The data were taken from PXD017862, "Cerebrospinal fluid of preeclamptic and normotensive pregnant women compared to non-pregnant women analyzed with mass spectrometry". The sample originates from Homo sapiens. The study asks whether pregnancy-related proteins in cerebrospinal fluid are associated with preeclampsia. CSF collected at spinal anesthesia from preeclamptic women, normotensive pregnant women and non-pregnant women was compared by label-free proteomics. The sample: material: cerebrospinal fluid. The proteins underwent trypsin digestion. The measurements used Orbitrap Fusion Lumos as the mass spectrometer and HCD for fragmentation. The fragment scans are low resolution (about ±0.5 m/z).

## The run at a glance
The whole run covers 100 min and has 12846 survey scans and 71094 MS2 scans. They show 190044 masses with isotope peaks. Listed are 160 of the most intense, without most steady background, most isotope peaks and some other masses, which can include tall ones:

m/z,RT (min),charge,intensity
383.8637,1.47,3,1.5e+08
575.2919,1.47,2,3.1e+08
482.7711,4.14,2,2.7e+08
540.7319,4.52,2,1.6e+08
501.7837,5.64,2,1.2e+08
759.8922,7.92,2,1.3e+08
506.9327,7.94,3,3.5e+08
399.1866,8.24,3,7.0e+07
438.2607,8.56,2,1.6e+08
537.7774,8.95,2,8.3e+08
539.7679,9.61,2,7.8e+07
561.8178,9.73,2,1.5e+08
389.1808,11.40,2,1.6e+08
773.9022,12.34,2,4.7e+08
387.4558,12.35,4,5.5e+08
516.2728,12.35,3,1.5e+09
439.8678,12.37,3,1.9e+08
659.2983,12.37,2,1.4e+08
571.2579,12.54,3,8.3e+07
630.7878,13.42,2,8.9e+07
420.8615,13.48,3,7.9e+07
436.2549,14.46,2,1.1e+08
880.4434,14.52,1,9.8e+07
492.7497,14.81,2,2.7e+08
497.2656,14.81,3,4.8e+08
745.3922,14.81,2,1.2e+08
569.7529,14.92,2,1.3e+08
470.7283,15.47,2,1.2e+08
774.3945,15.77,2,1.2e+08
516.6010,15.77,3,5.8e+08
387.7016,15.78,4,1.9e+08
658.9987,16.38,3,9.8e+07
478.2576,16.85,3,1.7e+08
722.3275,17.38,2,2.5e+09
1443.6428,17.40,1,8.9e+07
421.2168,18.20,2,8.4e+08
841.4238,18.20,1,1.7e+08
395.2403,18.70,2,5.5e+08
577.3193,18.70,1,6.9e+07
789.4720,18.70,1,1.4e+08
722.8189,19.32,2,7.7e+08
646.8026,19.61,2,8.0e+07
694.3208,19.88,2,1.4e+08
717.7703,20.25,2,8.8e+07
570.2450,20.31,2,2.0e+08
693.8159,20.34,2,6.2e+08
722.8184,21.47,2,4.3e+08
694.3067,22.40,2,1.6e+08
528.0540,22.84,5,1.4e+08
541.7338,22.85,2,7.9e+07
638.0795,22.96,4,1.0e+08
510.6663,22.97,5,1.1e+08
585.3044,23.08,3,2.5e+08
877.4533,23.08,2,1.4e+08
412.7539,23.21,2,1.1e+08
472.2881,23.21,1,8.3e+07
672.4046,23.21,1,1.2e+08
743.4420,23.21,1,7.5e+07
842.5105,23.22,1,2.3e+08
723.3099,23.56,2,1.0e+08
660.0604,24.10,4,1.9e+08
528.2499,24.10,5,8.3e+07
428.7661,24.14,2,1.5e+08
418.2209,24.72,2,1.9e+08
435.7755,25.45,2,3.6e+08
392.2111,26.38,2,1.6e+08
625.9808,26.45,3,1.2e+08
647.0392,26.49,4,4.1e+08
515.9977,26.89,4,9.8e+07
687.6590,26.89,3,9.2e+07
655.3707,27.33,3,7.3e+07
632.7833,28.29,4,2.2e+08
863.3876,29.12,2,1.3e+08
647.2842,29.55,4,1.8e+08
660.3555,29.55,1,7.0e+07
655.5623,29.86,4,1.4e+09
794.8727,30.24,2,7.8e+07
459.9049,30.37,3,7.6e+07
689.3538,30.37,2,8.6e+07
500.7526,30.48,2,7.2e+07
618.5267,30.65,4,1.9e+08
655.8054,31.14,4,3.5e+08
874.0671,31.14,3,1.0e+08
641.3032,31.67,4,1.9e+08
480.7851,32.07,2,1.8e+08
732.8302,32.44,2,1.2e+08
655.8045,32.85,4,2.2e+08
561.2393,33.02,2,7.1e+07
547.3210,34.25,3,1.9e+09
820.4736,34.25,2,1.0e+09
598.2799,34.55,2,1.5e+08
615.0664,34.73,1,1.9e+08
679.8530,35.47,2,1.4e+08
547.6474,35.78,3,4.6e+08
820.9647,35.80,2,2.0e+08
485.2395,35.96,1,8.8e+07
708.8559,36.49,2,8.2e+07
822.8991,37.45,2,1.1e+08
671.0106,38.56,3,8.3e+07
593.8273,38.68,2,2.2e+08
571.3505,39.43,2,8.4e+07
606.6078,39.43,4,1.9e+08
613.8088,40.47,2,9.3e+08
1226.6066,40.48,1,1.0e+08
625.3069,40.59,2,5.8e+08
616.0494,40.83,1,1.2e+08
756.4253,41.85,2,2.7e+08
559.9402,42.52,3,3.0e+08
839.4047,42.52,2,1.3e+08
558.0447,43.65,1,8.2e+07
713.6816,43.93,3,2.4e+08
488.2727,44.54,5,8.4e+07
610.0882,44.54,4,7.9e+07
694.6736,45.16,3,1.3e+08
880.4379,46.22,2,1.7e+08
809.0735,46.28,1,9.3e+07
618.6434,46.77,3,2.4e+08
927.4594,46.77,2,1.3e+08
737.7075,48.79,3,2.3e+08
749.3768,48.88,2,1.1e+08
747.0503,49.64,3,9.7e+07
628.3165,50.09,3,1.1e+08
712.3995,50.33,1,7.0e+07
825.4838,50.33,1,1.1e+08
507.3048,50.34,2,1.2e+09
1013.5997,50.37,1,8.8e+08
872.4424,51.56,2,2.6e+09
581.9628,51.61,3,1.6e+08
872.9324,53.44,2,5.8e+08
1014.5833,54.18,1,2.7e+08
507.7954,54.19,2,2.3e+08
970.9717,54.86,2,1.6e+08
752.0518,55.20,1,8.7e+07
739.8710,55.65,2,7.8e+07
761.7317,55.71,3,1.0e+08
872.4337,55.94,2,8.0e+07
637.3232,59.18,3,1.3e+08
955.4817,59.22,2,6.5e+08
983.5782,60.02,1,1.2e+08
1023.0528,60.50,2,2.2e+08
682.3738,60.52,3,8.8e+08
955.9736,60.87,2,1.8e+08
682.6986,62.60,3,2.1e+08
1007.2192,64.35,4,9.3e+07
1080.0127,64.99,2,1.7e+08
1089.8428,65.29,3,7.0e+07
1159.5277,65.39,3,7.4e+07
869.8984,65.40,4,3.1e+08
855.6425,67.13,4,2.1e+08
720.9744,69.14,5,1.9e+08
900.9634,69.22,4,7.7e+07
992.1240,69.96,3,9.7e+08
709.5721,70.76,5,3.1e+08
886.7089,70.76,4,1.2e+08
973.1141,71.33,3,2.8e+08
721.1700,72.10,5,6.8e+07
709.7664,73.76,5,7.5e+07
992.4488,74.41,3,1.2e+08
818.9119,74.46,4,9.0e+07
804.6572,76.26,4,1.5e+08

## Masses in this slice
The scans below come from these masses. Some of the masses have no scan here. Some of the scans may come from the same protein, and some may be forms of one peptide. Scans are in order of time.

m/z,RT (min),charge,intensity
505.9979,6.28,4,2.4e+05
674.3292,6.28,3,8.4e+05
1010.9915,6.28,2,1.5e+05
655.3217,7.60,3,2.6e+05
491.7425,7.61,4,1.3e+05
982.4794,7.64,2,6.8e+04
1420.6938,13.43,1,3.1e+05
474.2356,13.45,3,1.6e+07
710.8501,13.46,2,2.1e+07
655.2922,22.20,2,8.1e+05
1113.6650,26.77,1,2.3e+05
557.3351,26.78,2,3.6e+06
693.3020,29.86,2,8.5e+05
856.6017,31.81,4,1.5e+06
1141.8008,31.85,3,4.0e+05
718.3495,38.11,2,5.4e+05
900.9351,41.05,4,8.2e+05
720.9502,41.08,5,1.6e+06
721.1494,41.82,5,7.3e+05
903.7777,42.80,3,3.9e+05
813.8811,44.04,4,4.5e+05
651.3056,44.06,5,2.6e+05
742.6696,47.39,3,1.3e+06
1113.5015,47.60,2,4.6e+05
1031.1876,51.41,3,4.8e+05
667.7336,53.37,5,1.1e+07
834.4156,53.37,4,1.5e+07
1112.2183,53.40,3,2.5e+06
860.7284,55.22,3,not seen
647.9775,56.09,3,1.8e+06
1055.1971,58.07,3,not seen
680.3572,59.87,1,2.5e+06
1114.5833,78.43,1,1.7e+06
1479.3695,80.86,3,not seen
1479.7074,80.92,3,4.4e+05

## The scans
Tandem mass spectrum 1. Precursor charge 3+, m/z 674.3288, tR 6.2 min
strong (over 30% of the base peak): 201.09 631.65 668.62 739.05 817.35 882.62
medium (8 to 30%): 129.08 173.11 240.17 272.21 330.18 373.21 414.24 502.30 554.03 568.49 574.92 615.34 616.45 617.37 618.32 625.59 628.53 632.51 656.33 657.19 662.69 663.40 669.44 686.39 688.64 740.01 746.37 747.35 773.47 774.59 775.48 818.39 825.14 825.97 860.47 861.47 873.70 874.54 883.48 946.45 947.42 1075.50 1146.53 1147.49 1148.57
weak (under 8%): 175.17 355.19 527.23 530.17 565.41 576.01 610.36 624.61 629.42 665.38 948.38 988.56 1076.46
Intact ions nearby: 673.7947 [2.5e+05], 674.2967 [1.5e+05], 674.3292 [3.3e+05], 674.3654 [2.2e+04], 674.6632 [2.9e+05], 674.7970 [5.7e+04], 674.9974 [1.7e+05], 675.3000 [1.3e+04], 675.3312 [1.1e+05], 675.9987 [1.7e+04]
Matches: {"EKDTATLNC(+57.02)QSSGSKPAAR": "very strong"}
Identified fragments:
175.17	y_1
240.17	b_2-H2O
355.19	b_3-H2O
373.21	b_3
414.24	y_4
527.23	b_5-H2O
574.92	y_11++
624.61	b_11++
631.65	y_18+++ or y_12++
686.39	y_7
688.64	y_13++
739.05	y_14++
773.47	y_8
774.59	y_15++
825.14	y_16++
860.47	y_9
861.47	y_9 M+1
882.62	y_17++
946.45	y_18++
988.56	y_10

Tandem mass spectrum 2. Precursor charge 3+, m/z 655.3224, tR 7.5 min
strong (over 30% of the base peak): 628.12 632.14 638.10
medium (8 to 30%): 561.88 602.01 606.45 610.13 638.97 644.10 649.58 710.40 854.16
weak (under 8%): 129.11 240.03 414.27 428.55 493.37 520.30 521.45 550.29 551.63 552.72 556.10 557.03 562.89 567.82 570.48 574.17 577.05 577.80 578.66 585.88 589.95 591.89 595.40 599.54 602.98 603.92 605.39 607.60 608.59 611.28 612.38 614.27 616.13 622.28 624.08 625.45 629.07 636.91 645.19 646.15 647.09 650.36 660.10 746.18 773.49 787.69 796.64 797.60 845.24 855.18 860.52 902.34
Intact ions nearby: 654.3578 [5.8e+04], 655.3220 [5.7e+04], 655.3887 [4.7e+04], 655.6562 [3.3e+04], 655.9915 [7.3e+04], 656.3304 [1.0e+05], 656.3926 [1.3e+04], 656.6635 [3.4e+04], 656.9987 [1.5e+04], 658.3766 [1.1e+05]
Against scan 1, the neutral mass is about 57.02 Da lighter. The peaks in common include scan 1's y_4, y_8 and y_9. Shifted by that mass, divided by the ion's charge: scan 1's y_14++ to 710.40, y_17++ to 854.16.
Matches: {"EKDTATLNCQSSGSKPAAR": "very strong"}
Identified fragments:
414.27	y_4
606.45	y_18-H2O+++
628.12	b_6-H2O
629.07	b_6-H2O M+1
649.58	parent-H2O+++
710.40	y_14++
773.49	y_8
854.16	y_17++
860.52	y_9

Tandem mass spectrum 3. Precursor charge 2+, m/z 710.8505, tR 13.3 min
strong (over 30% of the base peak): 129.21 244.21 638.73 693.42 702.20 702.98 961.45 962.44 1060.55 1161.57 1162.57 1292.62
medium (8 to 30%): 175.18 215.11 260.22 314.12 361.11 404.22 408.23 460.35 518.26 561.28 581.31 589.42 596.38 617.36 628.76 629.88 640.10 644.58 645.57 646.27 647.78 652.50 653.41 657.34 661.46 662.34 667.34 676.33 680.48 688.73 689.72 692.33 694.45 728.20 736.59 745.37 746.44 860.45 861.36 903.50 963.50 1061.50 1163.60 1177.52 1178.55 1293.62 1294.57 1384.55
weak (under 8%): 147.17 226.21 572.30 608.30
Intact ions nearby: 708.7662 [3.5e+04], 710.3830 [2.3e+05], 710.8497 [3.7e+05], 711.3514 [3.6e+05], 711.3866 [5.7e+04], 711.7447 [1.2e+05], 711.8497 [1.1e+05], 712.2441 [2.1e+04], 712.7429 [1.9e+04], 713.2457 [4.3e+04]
Matches: {"KMTVTDQVNC(+57.02)PK": "very strong"}
Identified fragments:
129.21	y_1-H2O
147.17	y_1
226.21	y_2-H2O
244.21	y_2
260.22	b_2
361.11	b_3
404.22	y_3
460.35	b_4
518.26	y_4
561.28	b_5
572.30	y_10-H2O++
581.31	y_10++
589.42	b_10++
617.36	y_5
676.33	b_6
702.20	parent-H2O++
745.37	y_6
746.44	y_6 M+1
860.45	y_7
861.36	y_7 M+1
903.50	b_8
961.45	y_8
962.44	y_8 M+1
1060.55	y_9
1061.50	y_9 M+1
1161.57	y_10
1162.57	y_10 M+1
1177.52	b_10
1178.55	b_10 M+1
1292.62	y_11
1293.62	y_11 M+1

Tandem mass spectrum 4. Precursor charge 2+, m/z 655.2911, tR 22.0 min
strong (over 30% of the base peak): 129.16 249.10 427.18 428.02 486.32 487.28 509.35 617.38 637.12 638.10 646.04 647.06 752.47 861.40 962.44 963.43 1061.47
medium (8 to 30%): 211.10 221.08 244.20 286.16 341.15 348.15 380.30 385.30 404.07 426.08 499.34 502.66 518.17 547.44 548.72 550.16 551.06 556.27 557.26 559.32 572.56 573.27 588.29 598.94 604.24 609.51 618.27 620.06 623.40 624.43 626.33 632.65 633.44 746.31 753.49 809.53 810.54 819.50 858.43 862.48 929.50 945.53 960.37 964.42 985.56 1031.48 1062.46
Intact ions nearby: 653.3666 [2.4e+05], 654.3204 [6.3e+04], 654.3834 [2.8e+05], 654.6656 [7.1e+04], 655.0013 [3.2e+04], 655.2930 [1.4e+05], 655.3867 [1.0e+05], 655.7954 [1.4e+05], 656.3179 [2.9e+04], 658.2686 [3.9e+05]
Compared with scan 3, the neutral mass is about 111.12 Da lighter. The peaks in common include that scan's y_2, y_3, y_4 and y_5.
Matches: {"M(+15.99)TVTDQ(+0.98)VNC(+57.02)PK": "strong"}
Identified fragments:
129.16	y_1-H2O
221.08	a_2
244.20	y_2
249.10	b_2
348.15	b_3
404.07	y_3
518.17	y_4
617.38	y_5
646.04	parent-H2O++
746.31	y_6
861.40	y_7
862.48	y_7 M+1
962.44	y_8
963.43	y_8 M+1
1061.47	y_9
1062.46	y_9 M+1

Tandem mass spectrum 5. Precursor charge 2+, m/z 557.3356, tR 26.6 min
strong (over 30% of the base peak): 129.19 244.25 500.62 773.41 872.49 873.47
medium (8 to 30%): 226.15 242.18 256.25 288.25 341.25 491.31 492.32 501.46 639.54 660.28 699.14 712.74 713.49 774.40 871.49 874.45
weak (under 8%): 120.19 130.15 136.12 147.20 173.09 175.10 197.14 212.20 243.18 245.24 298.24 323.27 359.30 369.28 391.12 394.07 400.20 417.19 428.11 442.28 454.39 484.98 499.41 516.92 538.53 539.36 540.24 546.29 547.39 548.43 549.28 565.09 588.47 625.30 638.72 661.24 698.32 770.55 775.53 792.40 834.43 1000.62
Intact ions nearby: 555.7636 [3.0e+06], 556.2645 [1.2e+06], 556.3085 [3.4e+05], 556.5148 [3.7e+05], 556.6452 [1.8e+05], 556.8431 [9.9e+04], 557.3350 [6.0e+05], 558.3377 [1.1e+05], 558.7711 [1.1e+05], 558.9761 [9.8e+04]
Matches: {"IKVLNQ(+0.98)ELR": "strong"}
Identified fragments:
175.10	y_1
242.18	b_2
288.25	y_2
323.27	b_3-H2O
341.25	b_3
400.20	y_3-NH3
417.19	y_3
454.39	b_4
500.62	y_8++
546.29	y_4
548.43	parent-H2O++
660.28	y_5
661.24	y_5 M+1
773.41	y_6
774.40	y_6 M+1
872.49	y_7
873.47	y_7 M+1
1000.62	y_8

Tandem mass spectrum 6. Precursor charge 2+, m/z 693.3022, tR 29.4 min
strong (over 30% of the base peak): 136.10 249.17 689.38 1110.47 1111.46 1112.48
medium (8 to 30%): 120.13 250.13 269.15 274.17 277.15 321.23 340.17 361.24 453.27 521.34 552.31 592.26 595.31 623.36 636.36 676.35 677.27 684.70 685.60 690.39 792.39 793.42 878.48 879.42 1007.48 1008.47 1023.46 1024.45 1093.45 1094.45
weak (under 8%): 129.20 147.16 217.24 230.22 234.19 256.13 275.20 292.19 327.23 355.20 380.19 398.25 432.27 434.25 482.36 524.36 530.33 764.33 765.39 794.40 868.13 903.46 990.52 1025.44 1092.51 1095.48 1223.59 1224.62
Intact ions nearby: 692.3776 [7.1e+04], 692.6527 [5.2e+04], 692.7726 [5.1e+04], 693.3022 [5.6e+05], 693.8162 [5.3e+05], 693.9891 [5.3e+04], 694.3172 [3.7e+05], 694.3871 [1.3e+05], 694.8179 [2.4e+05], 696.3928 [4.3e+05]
Matches: {"GSFACQCPPGYQK": "very strong"}
Identified fragments:
120.13	imm F
129.20	y_1-H2O
136.10	imm Y
147.16	y_1
274.17	b_3-H2O
275.20	y_2
292.19	b_3
592.26	y_5
689.38	y_6
690.39	y_6 M+1
792.39	y_7
903.46	y_8-NH3
1023.46	y_9
1024.45	y_9 M+1
1093.45	b_11-H2O
1094.45	y_10
1095.48	y_10 M+1
1111.46	b_11
1112.48	b_11 M+1
1223.59	y_11-H2O
1224.62	y_11-NH3

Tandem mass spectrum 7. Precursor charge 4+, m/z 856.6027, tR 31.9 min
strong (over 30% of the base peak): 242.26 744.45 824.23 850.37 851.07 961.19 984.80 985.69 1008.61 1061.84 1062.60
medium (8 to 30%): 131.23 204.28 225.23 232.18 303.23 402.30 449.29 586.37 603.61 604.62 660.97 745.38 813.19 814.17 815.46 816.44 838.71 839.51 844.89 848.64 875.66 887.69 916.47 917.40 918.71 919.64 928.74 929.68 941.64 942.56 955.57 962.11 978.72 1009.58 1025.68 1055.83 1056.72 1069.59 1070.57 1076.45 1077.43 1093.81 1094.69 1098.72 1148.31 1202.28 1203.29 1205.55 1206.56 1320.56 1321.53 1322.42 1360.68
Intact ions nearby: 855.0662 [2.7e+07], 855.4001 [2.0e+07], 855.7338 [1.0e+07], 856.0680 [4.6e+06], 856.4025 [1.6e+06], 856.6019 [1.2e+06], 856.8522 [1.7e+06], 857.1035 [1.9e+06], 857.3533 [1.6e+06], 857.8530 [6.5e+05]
Matches: {"IQC(+57.02)AAGYEQSEHNVC(+57.02)QDIDEC(+57.02)TAGTHNC(+57.02)R": "very strong"}
Identified fragments:
225.23	b_2-NH3 or y_3++
242.26	b_2
402.30	b_3
449.29	y_3
586.37	y_4
660.97	y_11++
744.45	y_6
745.38	y_6 M+1
815.46	y_7
816.44	y_7 M+1
887.69	y_22+++
916.47	y_8
917.40	y_8 M+1
961.19	y_24+++
984.80	y_25+++
1025.68	y_17++
1061.84	y_27+++
1076.45	y_9
1077.43	y_9 M+1
1202.28	y_20++
1205.55	y_10
1206.56	y_10 M+1
1320.56	y_11
1321.53	y_11 M+1

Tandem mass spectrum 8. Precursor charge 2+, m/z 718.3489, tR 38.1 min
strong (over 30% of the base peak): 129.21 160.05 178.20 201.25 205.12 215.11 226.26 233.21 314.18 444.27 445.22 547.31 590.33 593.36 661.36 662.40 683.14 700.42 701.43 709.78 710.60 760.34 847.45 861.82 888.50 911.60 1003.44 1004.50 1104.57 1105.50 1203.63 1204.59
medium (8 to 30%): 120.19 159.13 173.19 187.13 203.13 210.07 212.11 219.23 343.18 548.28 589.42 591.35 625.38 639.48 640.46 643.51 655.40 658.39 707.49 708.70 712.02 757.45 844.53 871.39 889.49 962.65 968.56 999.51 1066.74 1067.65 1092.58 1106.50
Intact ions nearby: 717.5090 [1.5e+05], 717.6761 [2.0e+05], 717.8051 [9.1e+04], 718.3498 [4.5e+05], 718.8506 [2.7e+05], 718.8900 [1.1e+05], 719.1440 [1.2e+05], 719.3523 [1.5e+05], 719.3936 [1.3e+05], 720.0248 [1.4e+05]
Matches: {"MTVTDQVNCPKLS": "very strong"}
Identified fragments:
205.12	a_2
215.11	b_2-H2O
219.23	y_2
233.21	b_2
314.18	b_3-H2O
444.27	y_4
547.31	y_5
548.28	b_5
658.39	b_6-H2O
661.36	y_6
757.45	b_7-H2O
760.34	y_7
871.39	b_8-H2O
888.50	y_8
1003.44	y_9
1004.50	y_9 M+1
1104.57	y_10
1105.50	y_10 M+1
1203.63	y_11
1204.59	y_11 M+1

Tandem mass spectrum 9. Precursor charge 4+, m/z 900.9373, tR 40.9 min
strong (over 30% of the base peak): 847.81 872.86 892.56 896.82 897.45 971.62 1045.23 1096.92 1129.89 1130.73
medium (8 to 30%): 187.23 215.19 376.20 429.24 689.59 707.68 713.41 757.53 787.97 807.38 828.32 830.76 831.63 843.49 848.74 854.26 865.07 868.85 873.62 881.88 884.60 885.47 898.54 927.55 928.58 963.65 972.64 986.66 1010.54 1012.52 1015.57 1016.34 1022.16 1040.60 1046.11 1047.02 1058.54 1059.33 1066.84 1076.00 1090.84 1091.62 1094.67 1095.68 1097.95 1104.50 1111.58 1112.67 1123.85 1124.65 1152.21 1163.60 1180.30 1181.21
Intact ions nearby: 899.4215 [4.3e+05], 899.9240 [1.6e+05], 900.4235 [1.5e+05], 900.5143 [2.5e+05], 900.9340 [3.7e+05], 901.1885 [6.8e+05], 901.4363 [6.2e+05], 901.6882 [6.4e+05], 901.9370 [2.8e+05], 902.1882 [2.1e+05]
Matches: {"LTVDKSRWQQGNVFSC(+57.02)SVMHEALHNHYTQK": "very strong"}
Identified fragments:
187.23	a_2
215.19	b_2
376.20	y_3
429.24	b_4
689.59	y_11++
707.68	b_12++
787.97	b_20+++
830.76	b_14++ or b_21+++
847.81	y_14++
865.07	b_15-H2O++
872.86	y_22+++
892.56	b_23+++
896.82	parent-H2O++++
927.55	y_7
971.62	y_16++
986.66	b_8 or y_24+++
1040.60	y_8
1045.23	y_17++
1094.67	y_18++
1096.92	y_27+++
1111.58	y_9
1112.67	b_19++
1129.89	y_28+++
1180.30	y_20++

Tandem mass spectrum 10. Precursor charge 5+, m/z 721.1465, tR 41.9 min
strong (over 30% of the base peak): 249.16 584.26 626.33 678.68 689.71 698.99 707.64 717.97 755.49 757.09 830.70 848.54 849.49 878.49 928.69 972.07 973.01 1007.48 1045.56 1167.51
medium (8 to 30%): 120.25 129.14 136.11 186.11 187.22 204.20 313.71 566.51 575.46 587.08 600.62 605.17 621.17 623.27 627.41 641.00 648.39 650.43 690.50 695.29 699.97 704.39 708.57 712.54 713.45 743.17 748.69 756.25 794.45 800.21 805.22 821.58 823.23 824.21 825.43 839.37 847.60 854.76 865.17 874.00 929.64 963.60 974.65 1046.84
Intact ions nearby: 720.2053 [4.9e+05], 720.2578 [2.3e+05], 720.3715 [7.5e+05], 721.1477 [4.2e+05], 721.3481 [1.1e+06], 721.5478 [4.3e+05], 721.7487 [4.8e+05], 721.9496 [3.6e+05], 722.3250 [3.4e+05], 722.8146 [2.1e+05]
Relative to scan 9, this peptide measures about 0.98 Da heavier. Recurring here: that scan's b_12++, y_16++ and y_17++.
Matches: {"LTVDKSRWQQGNVFSC(+57.02)SVMHEALHNHYTQ(+0.98)K": "weak", "LTVDKSRWQQGNVFSC(+57.02)SVMHEALHN(+0.98)HYTQK": "very weak"}
Identified fragments for the first candidate:
120.25	imm F
129.14	y_1-H2O
136.11	imm Y
187.22	a_2
626.33	b_6-H2O
627.41	b_6-H2O M+1
650.43	b_11++
707.64	b_12++
755.49	y_12++
757.09	b_13++
830.70	b_14++ or b_21+++
865.17	b_15-H2O++
874.00	b_15++
928.69	y_15++
972.07	y_16++
1045.56	y_17++

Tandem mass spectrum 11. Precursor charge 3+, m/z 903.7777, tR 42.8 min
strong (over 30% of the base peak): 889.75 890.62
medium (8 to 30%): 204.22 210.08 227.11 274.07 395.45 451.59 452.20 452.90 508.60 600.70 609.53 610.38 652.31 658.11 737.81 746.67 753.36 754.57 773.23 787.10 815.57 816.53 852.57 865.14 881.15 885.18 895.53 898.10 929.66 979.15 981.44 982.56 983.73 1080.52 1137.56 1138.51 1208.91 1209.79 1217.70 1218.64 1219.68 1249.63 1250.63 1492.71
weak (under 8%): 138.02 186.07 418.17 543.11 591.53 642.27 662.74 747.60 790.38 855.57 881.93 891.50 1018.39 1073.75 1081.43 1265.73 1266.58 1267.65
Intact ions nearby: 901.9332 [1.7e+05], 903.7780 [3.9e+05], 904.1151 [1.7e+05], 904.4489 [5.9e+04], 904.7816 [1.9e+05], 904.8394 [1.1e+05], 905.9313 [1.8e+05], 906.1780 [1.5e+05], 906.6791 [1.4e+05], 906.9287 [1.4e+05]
Matches: {"HRQGPVN(+0.98)LLSDPEQGVEVTGQYER": "very weak", "HRQ(+0.98)GPVNLLSDPEQGVEVTGQYER": "very weak", "HRQGPVNLLSDPEQ(+0.98)GVEVTGQYER": "very weak"}
Identified fragments for the first candidate:
452.20	b_8++
652.31	y_5
746.67	y_13++
753.36	y_6
787.10	b_14++
790.38	b_7
815.57	b_15++
852.57	y_7
865.14	b_16++
898.10	parent-H2O+++
929.66	b_17++
979.15	b_18++
981.44	y_8
982.56	y_8 M+1
1018.39	y_18++
1080.52	y_9
1081.43	y_9 M+1
1137.56	y_10
1138.51	y_10 M+1
1208.91	y_22++
1218.64	b_11
1219.68	b_11 M+1
1265.73	y_11

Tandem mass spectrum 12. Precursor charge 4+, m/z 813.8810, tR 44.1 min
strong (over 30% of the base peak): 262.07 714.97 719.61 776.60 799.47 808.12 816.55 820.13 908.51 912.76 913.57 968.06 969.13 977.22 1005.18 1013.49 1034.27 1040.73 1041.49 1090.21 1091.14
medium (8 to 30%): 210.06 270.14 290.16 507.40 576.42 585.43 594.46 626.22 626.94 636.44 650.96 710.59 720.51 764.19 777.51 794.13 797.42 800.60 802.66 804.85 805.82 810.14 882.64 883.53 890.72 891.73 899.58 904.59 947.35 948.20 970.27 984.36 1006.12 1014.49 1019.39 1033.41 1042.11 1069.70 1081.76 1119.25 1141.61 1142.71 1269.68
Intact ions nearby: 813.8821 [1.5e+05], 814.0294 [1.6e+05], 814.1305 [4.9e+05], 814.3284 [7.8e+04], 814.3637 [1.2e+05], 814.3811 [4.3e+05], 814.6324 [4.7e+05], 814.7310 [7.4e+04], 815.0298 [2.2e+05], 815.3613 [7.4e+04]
Matches: {"C(+57.02)Q(+0.98)VKDHEDSSLQWSNPAQQTLYFGEKR": "strong"}
Identified fragments:
262.07	a_2
290.16	b_2
507.40	b_8++ or y_8++
594.46	b_10++
636.44	y_5
650.96	b_11++
714.97	b_12++
719.61	y_12++
776.60	y_13++
799.47	y_6
800.60	y_6 M+1
808.12	b_13++
820.13	y_14++
899.58	b_15-H2O++
908.51	b_15++
948.20	b_16-H2O++
977.22	y_16++
1013.49	b_8 or y_8
1141.61	y_9
1142.71	y_9 M+1
1269.68	y_10

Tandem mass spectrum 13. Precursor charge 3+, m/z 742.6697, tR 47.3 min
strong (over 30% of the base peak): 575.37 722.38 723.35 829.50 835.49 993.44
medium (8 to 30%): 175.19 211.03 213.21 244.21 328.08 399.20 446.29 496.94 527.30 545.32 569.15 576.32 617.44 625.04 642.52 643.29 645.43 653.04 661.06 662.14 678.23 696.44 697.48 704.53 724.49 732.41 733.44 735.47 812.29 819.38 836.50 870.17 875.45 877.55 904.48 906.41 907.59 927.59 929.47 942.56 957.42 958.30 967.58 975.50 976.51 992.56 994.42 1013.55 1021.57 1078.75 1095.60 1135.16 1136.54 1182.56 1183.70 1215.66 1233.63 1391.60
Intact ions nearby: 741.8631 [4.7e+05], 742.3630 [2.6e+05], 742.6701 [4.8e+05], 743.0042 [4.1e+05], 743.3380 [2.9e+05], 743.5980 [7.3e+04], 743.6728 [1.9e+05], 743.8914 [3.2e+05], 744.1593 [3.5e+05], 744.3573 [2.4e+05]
Matches: {"SGSAHEYSSSPDDAIFQ(+0.98)SLAR": "very strong"}
Identified fragments:
175.19	y_1
446.29	y_4
569.15	y_10++ or b_6
575.37	y_5
617.44	y_11++
661.06	y_12++ or b_13++
696.44	b_14++
704.53	y_13++
722.38	y_6
723.35	y_6 M+1
732.41	b_7
819.38	b_8
829.50	y_15++
835.49	y_7
836.50	y_7 M+1
906.41	b_9
907.59	b_9 M+1
993.44	b_10
994.42	b_10 M+1
1021.57	y_9
1136.54	y_10
1215.66	y_11-H2O
1233.63	y_11
1391.60	b_14

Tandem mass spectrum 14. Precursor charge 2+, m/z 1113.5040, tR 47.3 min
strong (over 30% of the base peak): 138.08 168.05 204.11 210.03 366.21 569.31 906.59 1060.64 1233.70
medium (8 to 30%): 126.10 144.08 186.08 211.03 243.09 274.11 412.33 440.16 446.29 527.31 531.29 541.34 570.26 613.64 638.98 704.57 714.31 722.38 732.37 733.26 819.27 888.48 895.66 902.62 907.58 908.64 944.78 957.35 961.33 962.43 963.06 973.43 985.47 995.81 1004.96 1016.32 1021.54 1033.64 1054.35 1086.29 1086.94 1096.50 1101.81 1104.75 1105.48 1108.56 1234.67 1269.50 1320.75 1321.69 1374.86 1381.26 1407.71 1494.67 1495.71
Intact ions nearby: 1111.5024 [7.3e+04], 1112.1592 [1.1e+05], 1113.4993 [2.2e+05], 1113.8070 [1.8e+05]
Same neutral mass as scan 13, in a different charge state and at about the same time. Recurring here: scan 13's b_7, b_8, y_4, y_6, y_9 and y_11.
Matches: {"SGSAHEYSSSPDDAIFQ(+0.98)SLAR": "very strong"}
Identified fragments:
204.11	a_3
412.33	a_5
440.16	b_5
446.29	y_4
541.34	a_6
569.31	b_6
570.26	b_6 M+1
714.31	b_7-H2O
722.38	y_6
732.37	b_7
733.26	b_7 M+1
819.27	b_8
888.48	b_9-H2O or y_8-H2O
906.59	y_8
1021.54	y_9
1104.75	parent-H2O++
1233.70	y_11
1234.67	y_11 M+1
1320.75	y_12
1321.69	y_12 M+1
1407.71	y_13
1494.67	y_14
1495.71	y_14 M+1

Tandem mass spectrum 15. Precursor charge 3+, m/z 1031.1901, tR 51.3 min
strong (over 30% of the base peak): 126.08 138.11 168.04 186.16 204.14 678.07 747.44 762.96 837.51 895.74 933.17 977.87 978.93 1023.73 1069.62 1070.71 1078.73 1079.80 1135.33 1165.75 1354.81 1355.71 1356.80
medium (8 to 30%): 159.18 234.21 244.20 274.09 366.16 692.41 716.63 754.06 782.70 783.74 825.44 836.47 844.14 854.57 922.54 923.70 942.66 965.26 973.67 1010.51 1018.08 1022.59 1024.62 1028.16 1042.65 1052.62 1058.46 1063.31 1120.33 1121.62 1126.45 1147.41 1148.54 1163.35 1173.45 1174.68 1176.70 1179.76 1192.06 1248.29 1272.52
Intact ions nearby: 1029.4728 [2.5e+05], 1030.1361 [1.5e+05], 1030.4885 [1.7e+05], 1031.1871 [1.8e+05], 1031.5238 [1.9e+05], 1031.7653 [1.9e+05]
Matches: {"SSTWSMTAHGTTFELVPTSPPKDVTVVSK picked at isotope +1": "moderate"}
Identified fragments:
159.18	imm W
234.21	y_2
678.07	y_13++
747.44	y_7
754.06	b_14-H2O++
762.96	b_14++
1042.65	y_20-H2O++
1052.62	y_10-NH3
1069.62	y_10
1070.71	y_10 M+1
1120.33	y_21++
1147.41	b_11
1354.81	y_13
1355.71	y_13 M+1

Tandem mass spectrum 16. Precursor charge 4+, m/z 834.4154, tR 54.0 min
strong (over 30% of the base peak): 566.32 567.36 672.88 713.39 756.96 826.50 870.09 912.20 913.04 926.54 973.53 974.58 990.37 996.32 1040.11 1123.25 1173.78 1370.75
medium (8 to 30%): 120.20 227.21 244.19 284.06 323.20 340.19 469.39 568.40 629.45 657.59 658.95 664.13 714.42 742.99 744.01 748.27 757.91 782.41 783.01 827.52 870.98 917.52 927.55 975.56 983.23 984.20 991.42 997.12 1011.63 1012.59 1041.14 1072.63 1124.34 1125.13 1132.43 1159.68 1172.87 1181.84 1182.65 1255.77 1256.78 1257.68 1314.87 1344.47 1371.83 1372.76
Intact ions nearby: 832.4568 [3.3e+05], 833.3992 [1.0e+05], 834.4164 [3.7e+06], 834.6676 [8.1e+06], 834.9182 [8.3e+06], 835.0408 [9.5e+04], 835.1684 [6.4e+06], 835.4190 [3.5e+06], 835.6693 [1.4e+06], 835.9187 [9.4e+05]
Matches: {"SC(+57.02)DKTHTC(+57.02)PPC(+57.02)PAPELLGGPSVFLFPPKPK": "very strong"}
Identified fragments:
120.20	imm F
244.19	y_2
469.39	y_4
566.32	y_5
657.59	y_12++
672.88	b_11++
713.39	y_6
714.42	y_6 M+1
756.96	b_13++
826.50	y_7
827.52	y_7 M+1
870.09	b_15++
912.20	y_17++
917.52	b_16-H2O++
926.54	b_16++
973.53	y_8
974.58	y_8 M+1
983.23	b_17++
990.37	b_8
991.42	b_8 M+1
996.32	y_19++
1011.63	b_18++
1040.11	b_19++
1072.63	y_9
1132.43	b_21++
1159.68	y_10
1181.84	b_22++
1344.47	b_11
1370.75	y_13
1371.83	y_13 M+1

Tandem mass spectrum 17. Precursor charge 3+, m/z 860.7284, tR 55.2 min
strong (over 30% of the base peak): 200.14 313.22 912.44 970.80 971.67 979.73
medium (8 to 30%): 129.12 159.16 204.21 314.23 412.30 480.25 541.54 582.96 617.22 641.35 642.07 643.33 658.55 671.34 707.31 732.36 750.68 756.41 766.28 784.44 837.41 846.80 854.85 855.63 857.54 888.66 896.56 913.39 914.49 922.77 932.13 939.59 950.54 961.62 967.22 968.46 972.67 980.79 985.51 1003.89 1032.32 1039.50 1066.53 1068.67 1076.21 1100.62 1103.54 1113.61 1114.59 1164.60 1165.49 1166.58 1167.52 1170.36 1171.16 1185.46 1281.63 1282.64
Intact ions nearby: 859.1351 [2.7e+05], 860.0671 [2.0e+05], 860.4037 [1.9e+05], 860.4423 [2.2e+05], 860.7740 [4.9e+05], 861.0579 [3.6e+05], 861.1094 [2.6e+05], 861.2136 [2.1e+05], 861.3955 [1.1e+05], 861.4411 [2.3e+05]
Matches: {"DHEDSSLQWSNPAQQTLYFGEK": "very strong"}
Identified fragments:
129.12	y_1-H2O
159.16	imm W
480.25	y_4
641.35	y_11++ or b_11-H2O++
643.33	y_5
671.34	b_6
756.41	y_6
784.44	b_7
854.85	parent-H2O+++
857.54	y_7
912.44	b_8
913.39	b_8 M+1
985.51	y_8
1113.61	y_9
1114.59	y_9 M+1
1164.60	y_20++
1185.46	b_10
1281.63	y_11
1282.64	y_11 M+1

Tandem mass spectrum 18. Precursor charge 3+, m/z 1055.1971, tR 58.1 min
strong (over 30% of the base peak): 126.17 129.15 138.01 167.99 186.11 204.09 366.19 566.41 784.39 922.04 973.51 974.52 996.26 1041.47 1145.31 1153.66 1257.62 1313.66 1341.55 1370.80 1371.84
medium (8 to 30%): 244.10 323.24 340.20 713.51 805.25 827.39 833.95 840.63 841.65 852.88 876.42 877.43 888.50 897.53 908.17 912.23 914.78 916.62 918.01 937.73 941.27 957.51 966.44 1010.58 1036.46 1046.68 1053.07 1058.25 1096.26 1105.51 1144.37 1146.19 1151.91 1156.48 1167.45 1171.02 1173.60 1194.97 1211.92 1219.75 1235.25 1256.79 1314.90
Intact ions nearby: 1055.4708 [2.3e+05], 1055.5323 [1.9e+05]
Against scan 16, the neutral mass is about 171.06 Da lighter. The peaks in common include scan 16's y_2, y_5, y_6, y_8, y_13, y_17++ and y_19++. Moved by the same mass, divided by the ion's charge: that scan's b_11 to 1173.60, b_15++ to 784.39, b_17++ to 897.53, b_21++ to 1046.68.
Matches: {"SCDKTHTCPPCPAPELLGGPSVFLFPPKPK": "very strong"}
Identified fragments:
129.15	y_1-H2O
244.10	y_2
566.41	y_5
713.51	y_6
784.39	b_15++
876.42	b_8
877.43	y_25+++
888.50	b_17-H2O++
897.53	b_17++
912.23	y_17++
973.51	y_8
974.52	b_28+++
996.26	y_19++
1046.68	b_21++
1096.26	y_21++ or b_22++
1156.48	b_11-NH3
1173.60	b_11
1256.79	y_11
1313.66	y_12
1341.55	b_13
1370.80	y_13
1371.84	y_13 M+1

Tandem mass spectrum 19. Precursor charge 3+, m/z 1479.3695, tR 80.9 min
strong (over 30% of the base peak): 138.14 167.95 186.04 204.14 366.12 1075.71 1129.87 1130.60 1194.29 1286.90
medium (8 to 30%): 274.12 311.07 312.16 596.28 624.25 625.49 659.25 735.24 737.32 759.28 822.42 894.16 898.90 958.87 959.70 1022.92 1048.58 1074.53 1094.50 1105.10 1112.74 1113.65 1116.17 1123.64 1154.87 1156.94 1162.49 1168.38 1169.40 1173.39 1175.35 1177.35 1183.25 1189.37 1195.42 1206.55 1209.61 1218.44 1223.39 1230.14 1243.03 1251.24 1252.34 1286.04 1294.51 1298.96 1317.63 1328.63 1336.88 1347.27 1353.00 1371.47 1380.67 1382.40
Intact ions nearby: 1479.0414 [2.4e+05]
Matches: {"YFLAELLSEPNQTENDALEPEDLSQAAEQDEMRLELQR picked at isotope +1": "strong"}
Identified fragments:
311.07	b_2
596.28	a_5
624.25	b_5
737.32	b_6
1048.58	b_9-H2O
1074.53	y_8
1129.87	y_19++
1189.37	y_9
1194.29	y_20++
1286.04	y_22++
1317.63	y_10

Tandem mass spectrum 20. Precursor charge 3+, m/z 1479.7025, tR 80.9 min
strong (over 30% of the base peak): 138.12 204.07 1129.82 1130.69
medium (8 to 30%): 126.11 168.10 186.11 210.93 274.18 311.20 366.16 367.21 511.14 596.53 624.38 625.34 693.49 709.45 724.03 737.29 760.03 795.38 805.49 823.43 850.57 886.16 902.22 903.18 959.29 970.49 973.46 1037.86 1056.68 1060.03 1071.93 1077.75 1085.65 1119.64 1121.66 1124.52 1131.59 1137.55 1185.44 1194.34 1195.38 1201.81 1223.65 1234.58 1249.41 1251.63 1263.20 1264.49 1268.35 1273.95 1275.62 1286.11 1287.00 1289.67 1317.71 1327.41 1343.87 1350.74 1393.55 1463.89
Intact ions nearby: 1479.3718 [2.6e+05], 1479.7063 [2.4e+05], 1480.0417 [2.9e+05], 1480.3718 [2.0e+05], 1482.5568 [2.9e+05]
Matches: {"YFLAELLSEPNQTENDALEPEDLSQAAEQDEMRLELQR picked at isotope +2": "moderate"}
Identified fragments:
311.20	b_2
624.38	b_5
724.03	y_11++
737.29	b_6
850.57	b_7
1129.82	y_19++
1194.34	y_20++
1286.11	y_22++
1317.71	y_10
1343.87	y_23++

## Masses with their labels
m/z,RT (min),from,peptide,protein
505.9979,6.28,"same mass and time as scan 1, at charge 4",EKDTATLNC(+57.02)QSSGSKPAAR,CADM3
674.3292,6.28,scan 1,EKDTATLNC(+57.02)QSSGSKPAAR,CADM3
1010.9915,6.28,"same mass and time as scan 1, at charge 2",EKDTATLNC(+57.02)QSSGSKPAAR,CADM3
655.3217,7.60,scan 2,EKDTATLNCQSSGSKPAAR,CADM3
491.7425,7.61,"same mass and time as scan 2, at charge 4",EKDTATLNCQSSGSKPAAR,CADM3
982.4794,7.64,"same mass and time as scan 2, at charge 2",EKDTATLNCQSSGSKPAAR,CADM3
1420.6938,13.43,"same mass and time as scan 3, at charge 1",KMTVTDQVNC(+57.02)PK,APOD
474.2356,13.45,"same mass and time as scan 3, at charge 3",KMTVTDQVNC(+57.02)PK,APOD
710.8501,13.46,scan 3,KMTVTDQVNC(+57.02)PK,APOD
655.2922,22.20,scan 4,M(+15.99)TVTDQ(+0.98)VNC(+57.02)PK,APOD
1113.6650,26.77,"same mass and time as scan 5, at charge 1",IKVLNQ(+0.98)ELR,APOD
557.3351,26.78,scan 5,IKVLNQ(+0.98)ELR,APOD
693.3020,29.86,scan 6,GSFACQCPPGYQK,EFEMP1
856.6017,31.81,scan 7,IQC(+57.02)AAGYEQSEHNVC(+57.02)QDIDEC(+57.02)TAGTHNC(+57.02)R,EFEMP1
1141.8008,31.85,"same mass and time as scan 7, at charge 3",IQC(+57.02)AAGYEQSEHNVC(+57.02)QDIDEC(+57.02)TAGTHNC(+57.02)R,EFEMP1
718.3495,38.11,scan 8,MTVTDQVNCPKLS,APOD
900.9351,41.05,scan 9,LTVDKSRWQQGNVFSC(+57.02)SVMHEALHNHYTQK,Immunoglobulin gamma-1 heavy chain (P0DOX5) (or a close relative)
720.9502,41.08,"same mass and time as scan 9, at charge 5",LTVDKSRWQQGNVFSC(+57.02)SVMHEALHNHYTQK,Immunoglobulin gamma-1 heavy chain (P0DOX5) (or a close relative)
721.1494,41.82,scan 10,LTVDKSRWQQGNVFSC(+57.02)SVMHEALHNHYTQ(+0.98)K (site uncertain),Immunoglobulin gamma-1 heavy chain (P0DOX5) (or a close relative)
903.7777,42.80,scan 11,HRQGPVN(+0.98)LLSDPEQGVEVTGQYER (site uncertain),ITIH4
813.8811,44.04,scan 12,C(+57.02)Q(+0.98)VKDHEDSSLQWSNPAQQTLYFGEKR,CADM3
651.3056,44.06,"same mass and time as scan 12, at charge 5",C(+57.02)Q(+0.98)VKDHEDSSLQWSNPAQQTLYFGEKR,CADM3
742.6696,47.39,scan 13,SGSAHEYSSSPDDAIFQ(+0.98)SLAR,CPE
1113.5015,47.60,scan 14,SGSAHEYSSSPDDAIFQ(+0.98)SLAR,CPE
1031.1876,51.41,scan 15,SSTWSMTAHGTTFELVPTSPPKDVTVVSK picked at isotope +1 (uncertain),"NEO1, if the peptide is right"
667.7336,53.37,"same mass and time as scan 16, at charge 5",SC(+57.02)DKTHTC(+57.02)PPC(+57.02)PAPELLGGPSVFLFPPKPK,Immunoglobulin gamma-1 heavy chain (P0DOX5) (or a close relative)
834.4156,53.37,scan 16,SC(+57.02)DKTHTC(+57.02)PPC(+57.02)PAPELLGGPSVFLFPPKPK,Immunoglobulin gamma-1 heavy chain (P0DOX5) (or a close relative)
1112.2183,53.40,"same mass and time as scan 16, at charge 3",SC(+57.02)DKTHTC(+57.02)PPC(+57.02)PAPELLGGPSVFLFPPKPK,Immunoglobulin gamma-1 heavy chain (P0DOX5) (or a close relative)
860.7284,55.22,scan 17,DHEDSSLQWSNPAQQTLYFGEK,CADM3
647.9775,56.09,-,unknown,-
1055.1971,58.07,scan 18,SCDKTHTCPPCPAPELLGGPSVFLFPPKPK,Immunoglobulin gamma-1 heavy chain (P0DOX5) (or a close relative)
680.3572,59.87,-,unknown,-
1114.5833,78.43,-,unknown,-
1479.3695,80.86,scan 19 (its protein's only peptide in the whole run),YFLAELLSEPNQTENDALEPEDLSQAAEQDEMRLELQR picked at isotope +1,SST (rests on one peptide)
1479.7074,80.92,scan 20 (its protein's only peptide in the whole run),YFLAELLSEPNQTENDALEPEDLSQAAEQDEMRLELQR picked at isotope +2 (uncertain),"SST, if the peptide is right (rests on one peptide)"

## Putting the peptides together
- Scans 1, 2, 12 and 17: 3 peptides of Cell adhesion molecule 3 (CADM3, Q8N126). These scans cover residues 50-76 and 144-162 of its 398 residues.
- Scans 3, 4, 5 and 8: 4 peptides of Apolipoprotein D (APOD, P05090). These scans cover residues 74-82 and 176-189 of its 189 residues.
- Scans 6 and 7: 2 peptides of EGF-containing fibulin-like extracellular matrix protein 1 (EFEMP1, Q12805). These scans cover residues 157-185 and 195-207 of its 493 residues.
- Scans 9, 10, 16 and 18: 2 peptides of Immunoglobulin gamma-1 heavy chain (P0DOX5). These scans cover residues 221-250 and 412-441 of its 449 residues. Each could also come from a close relative.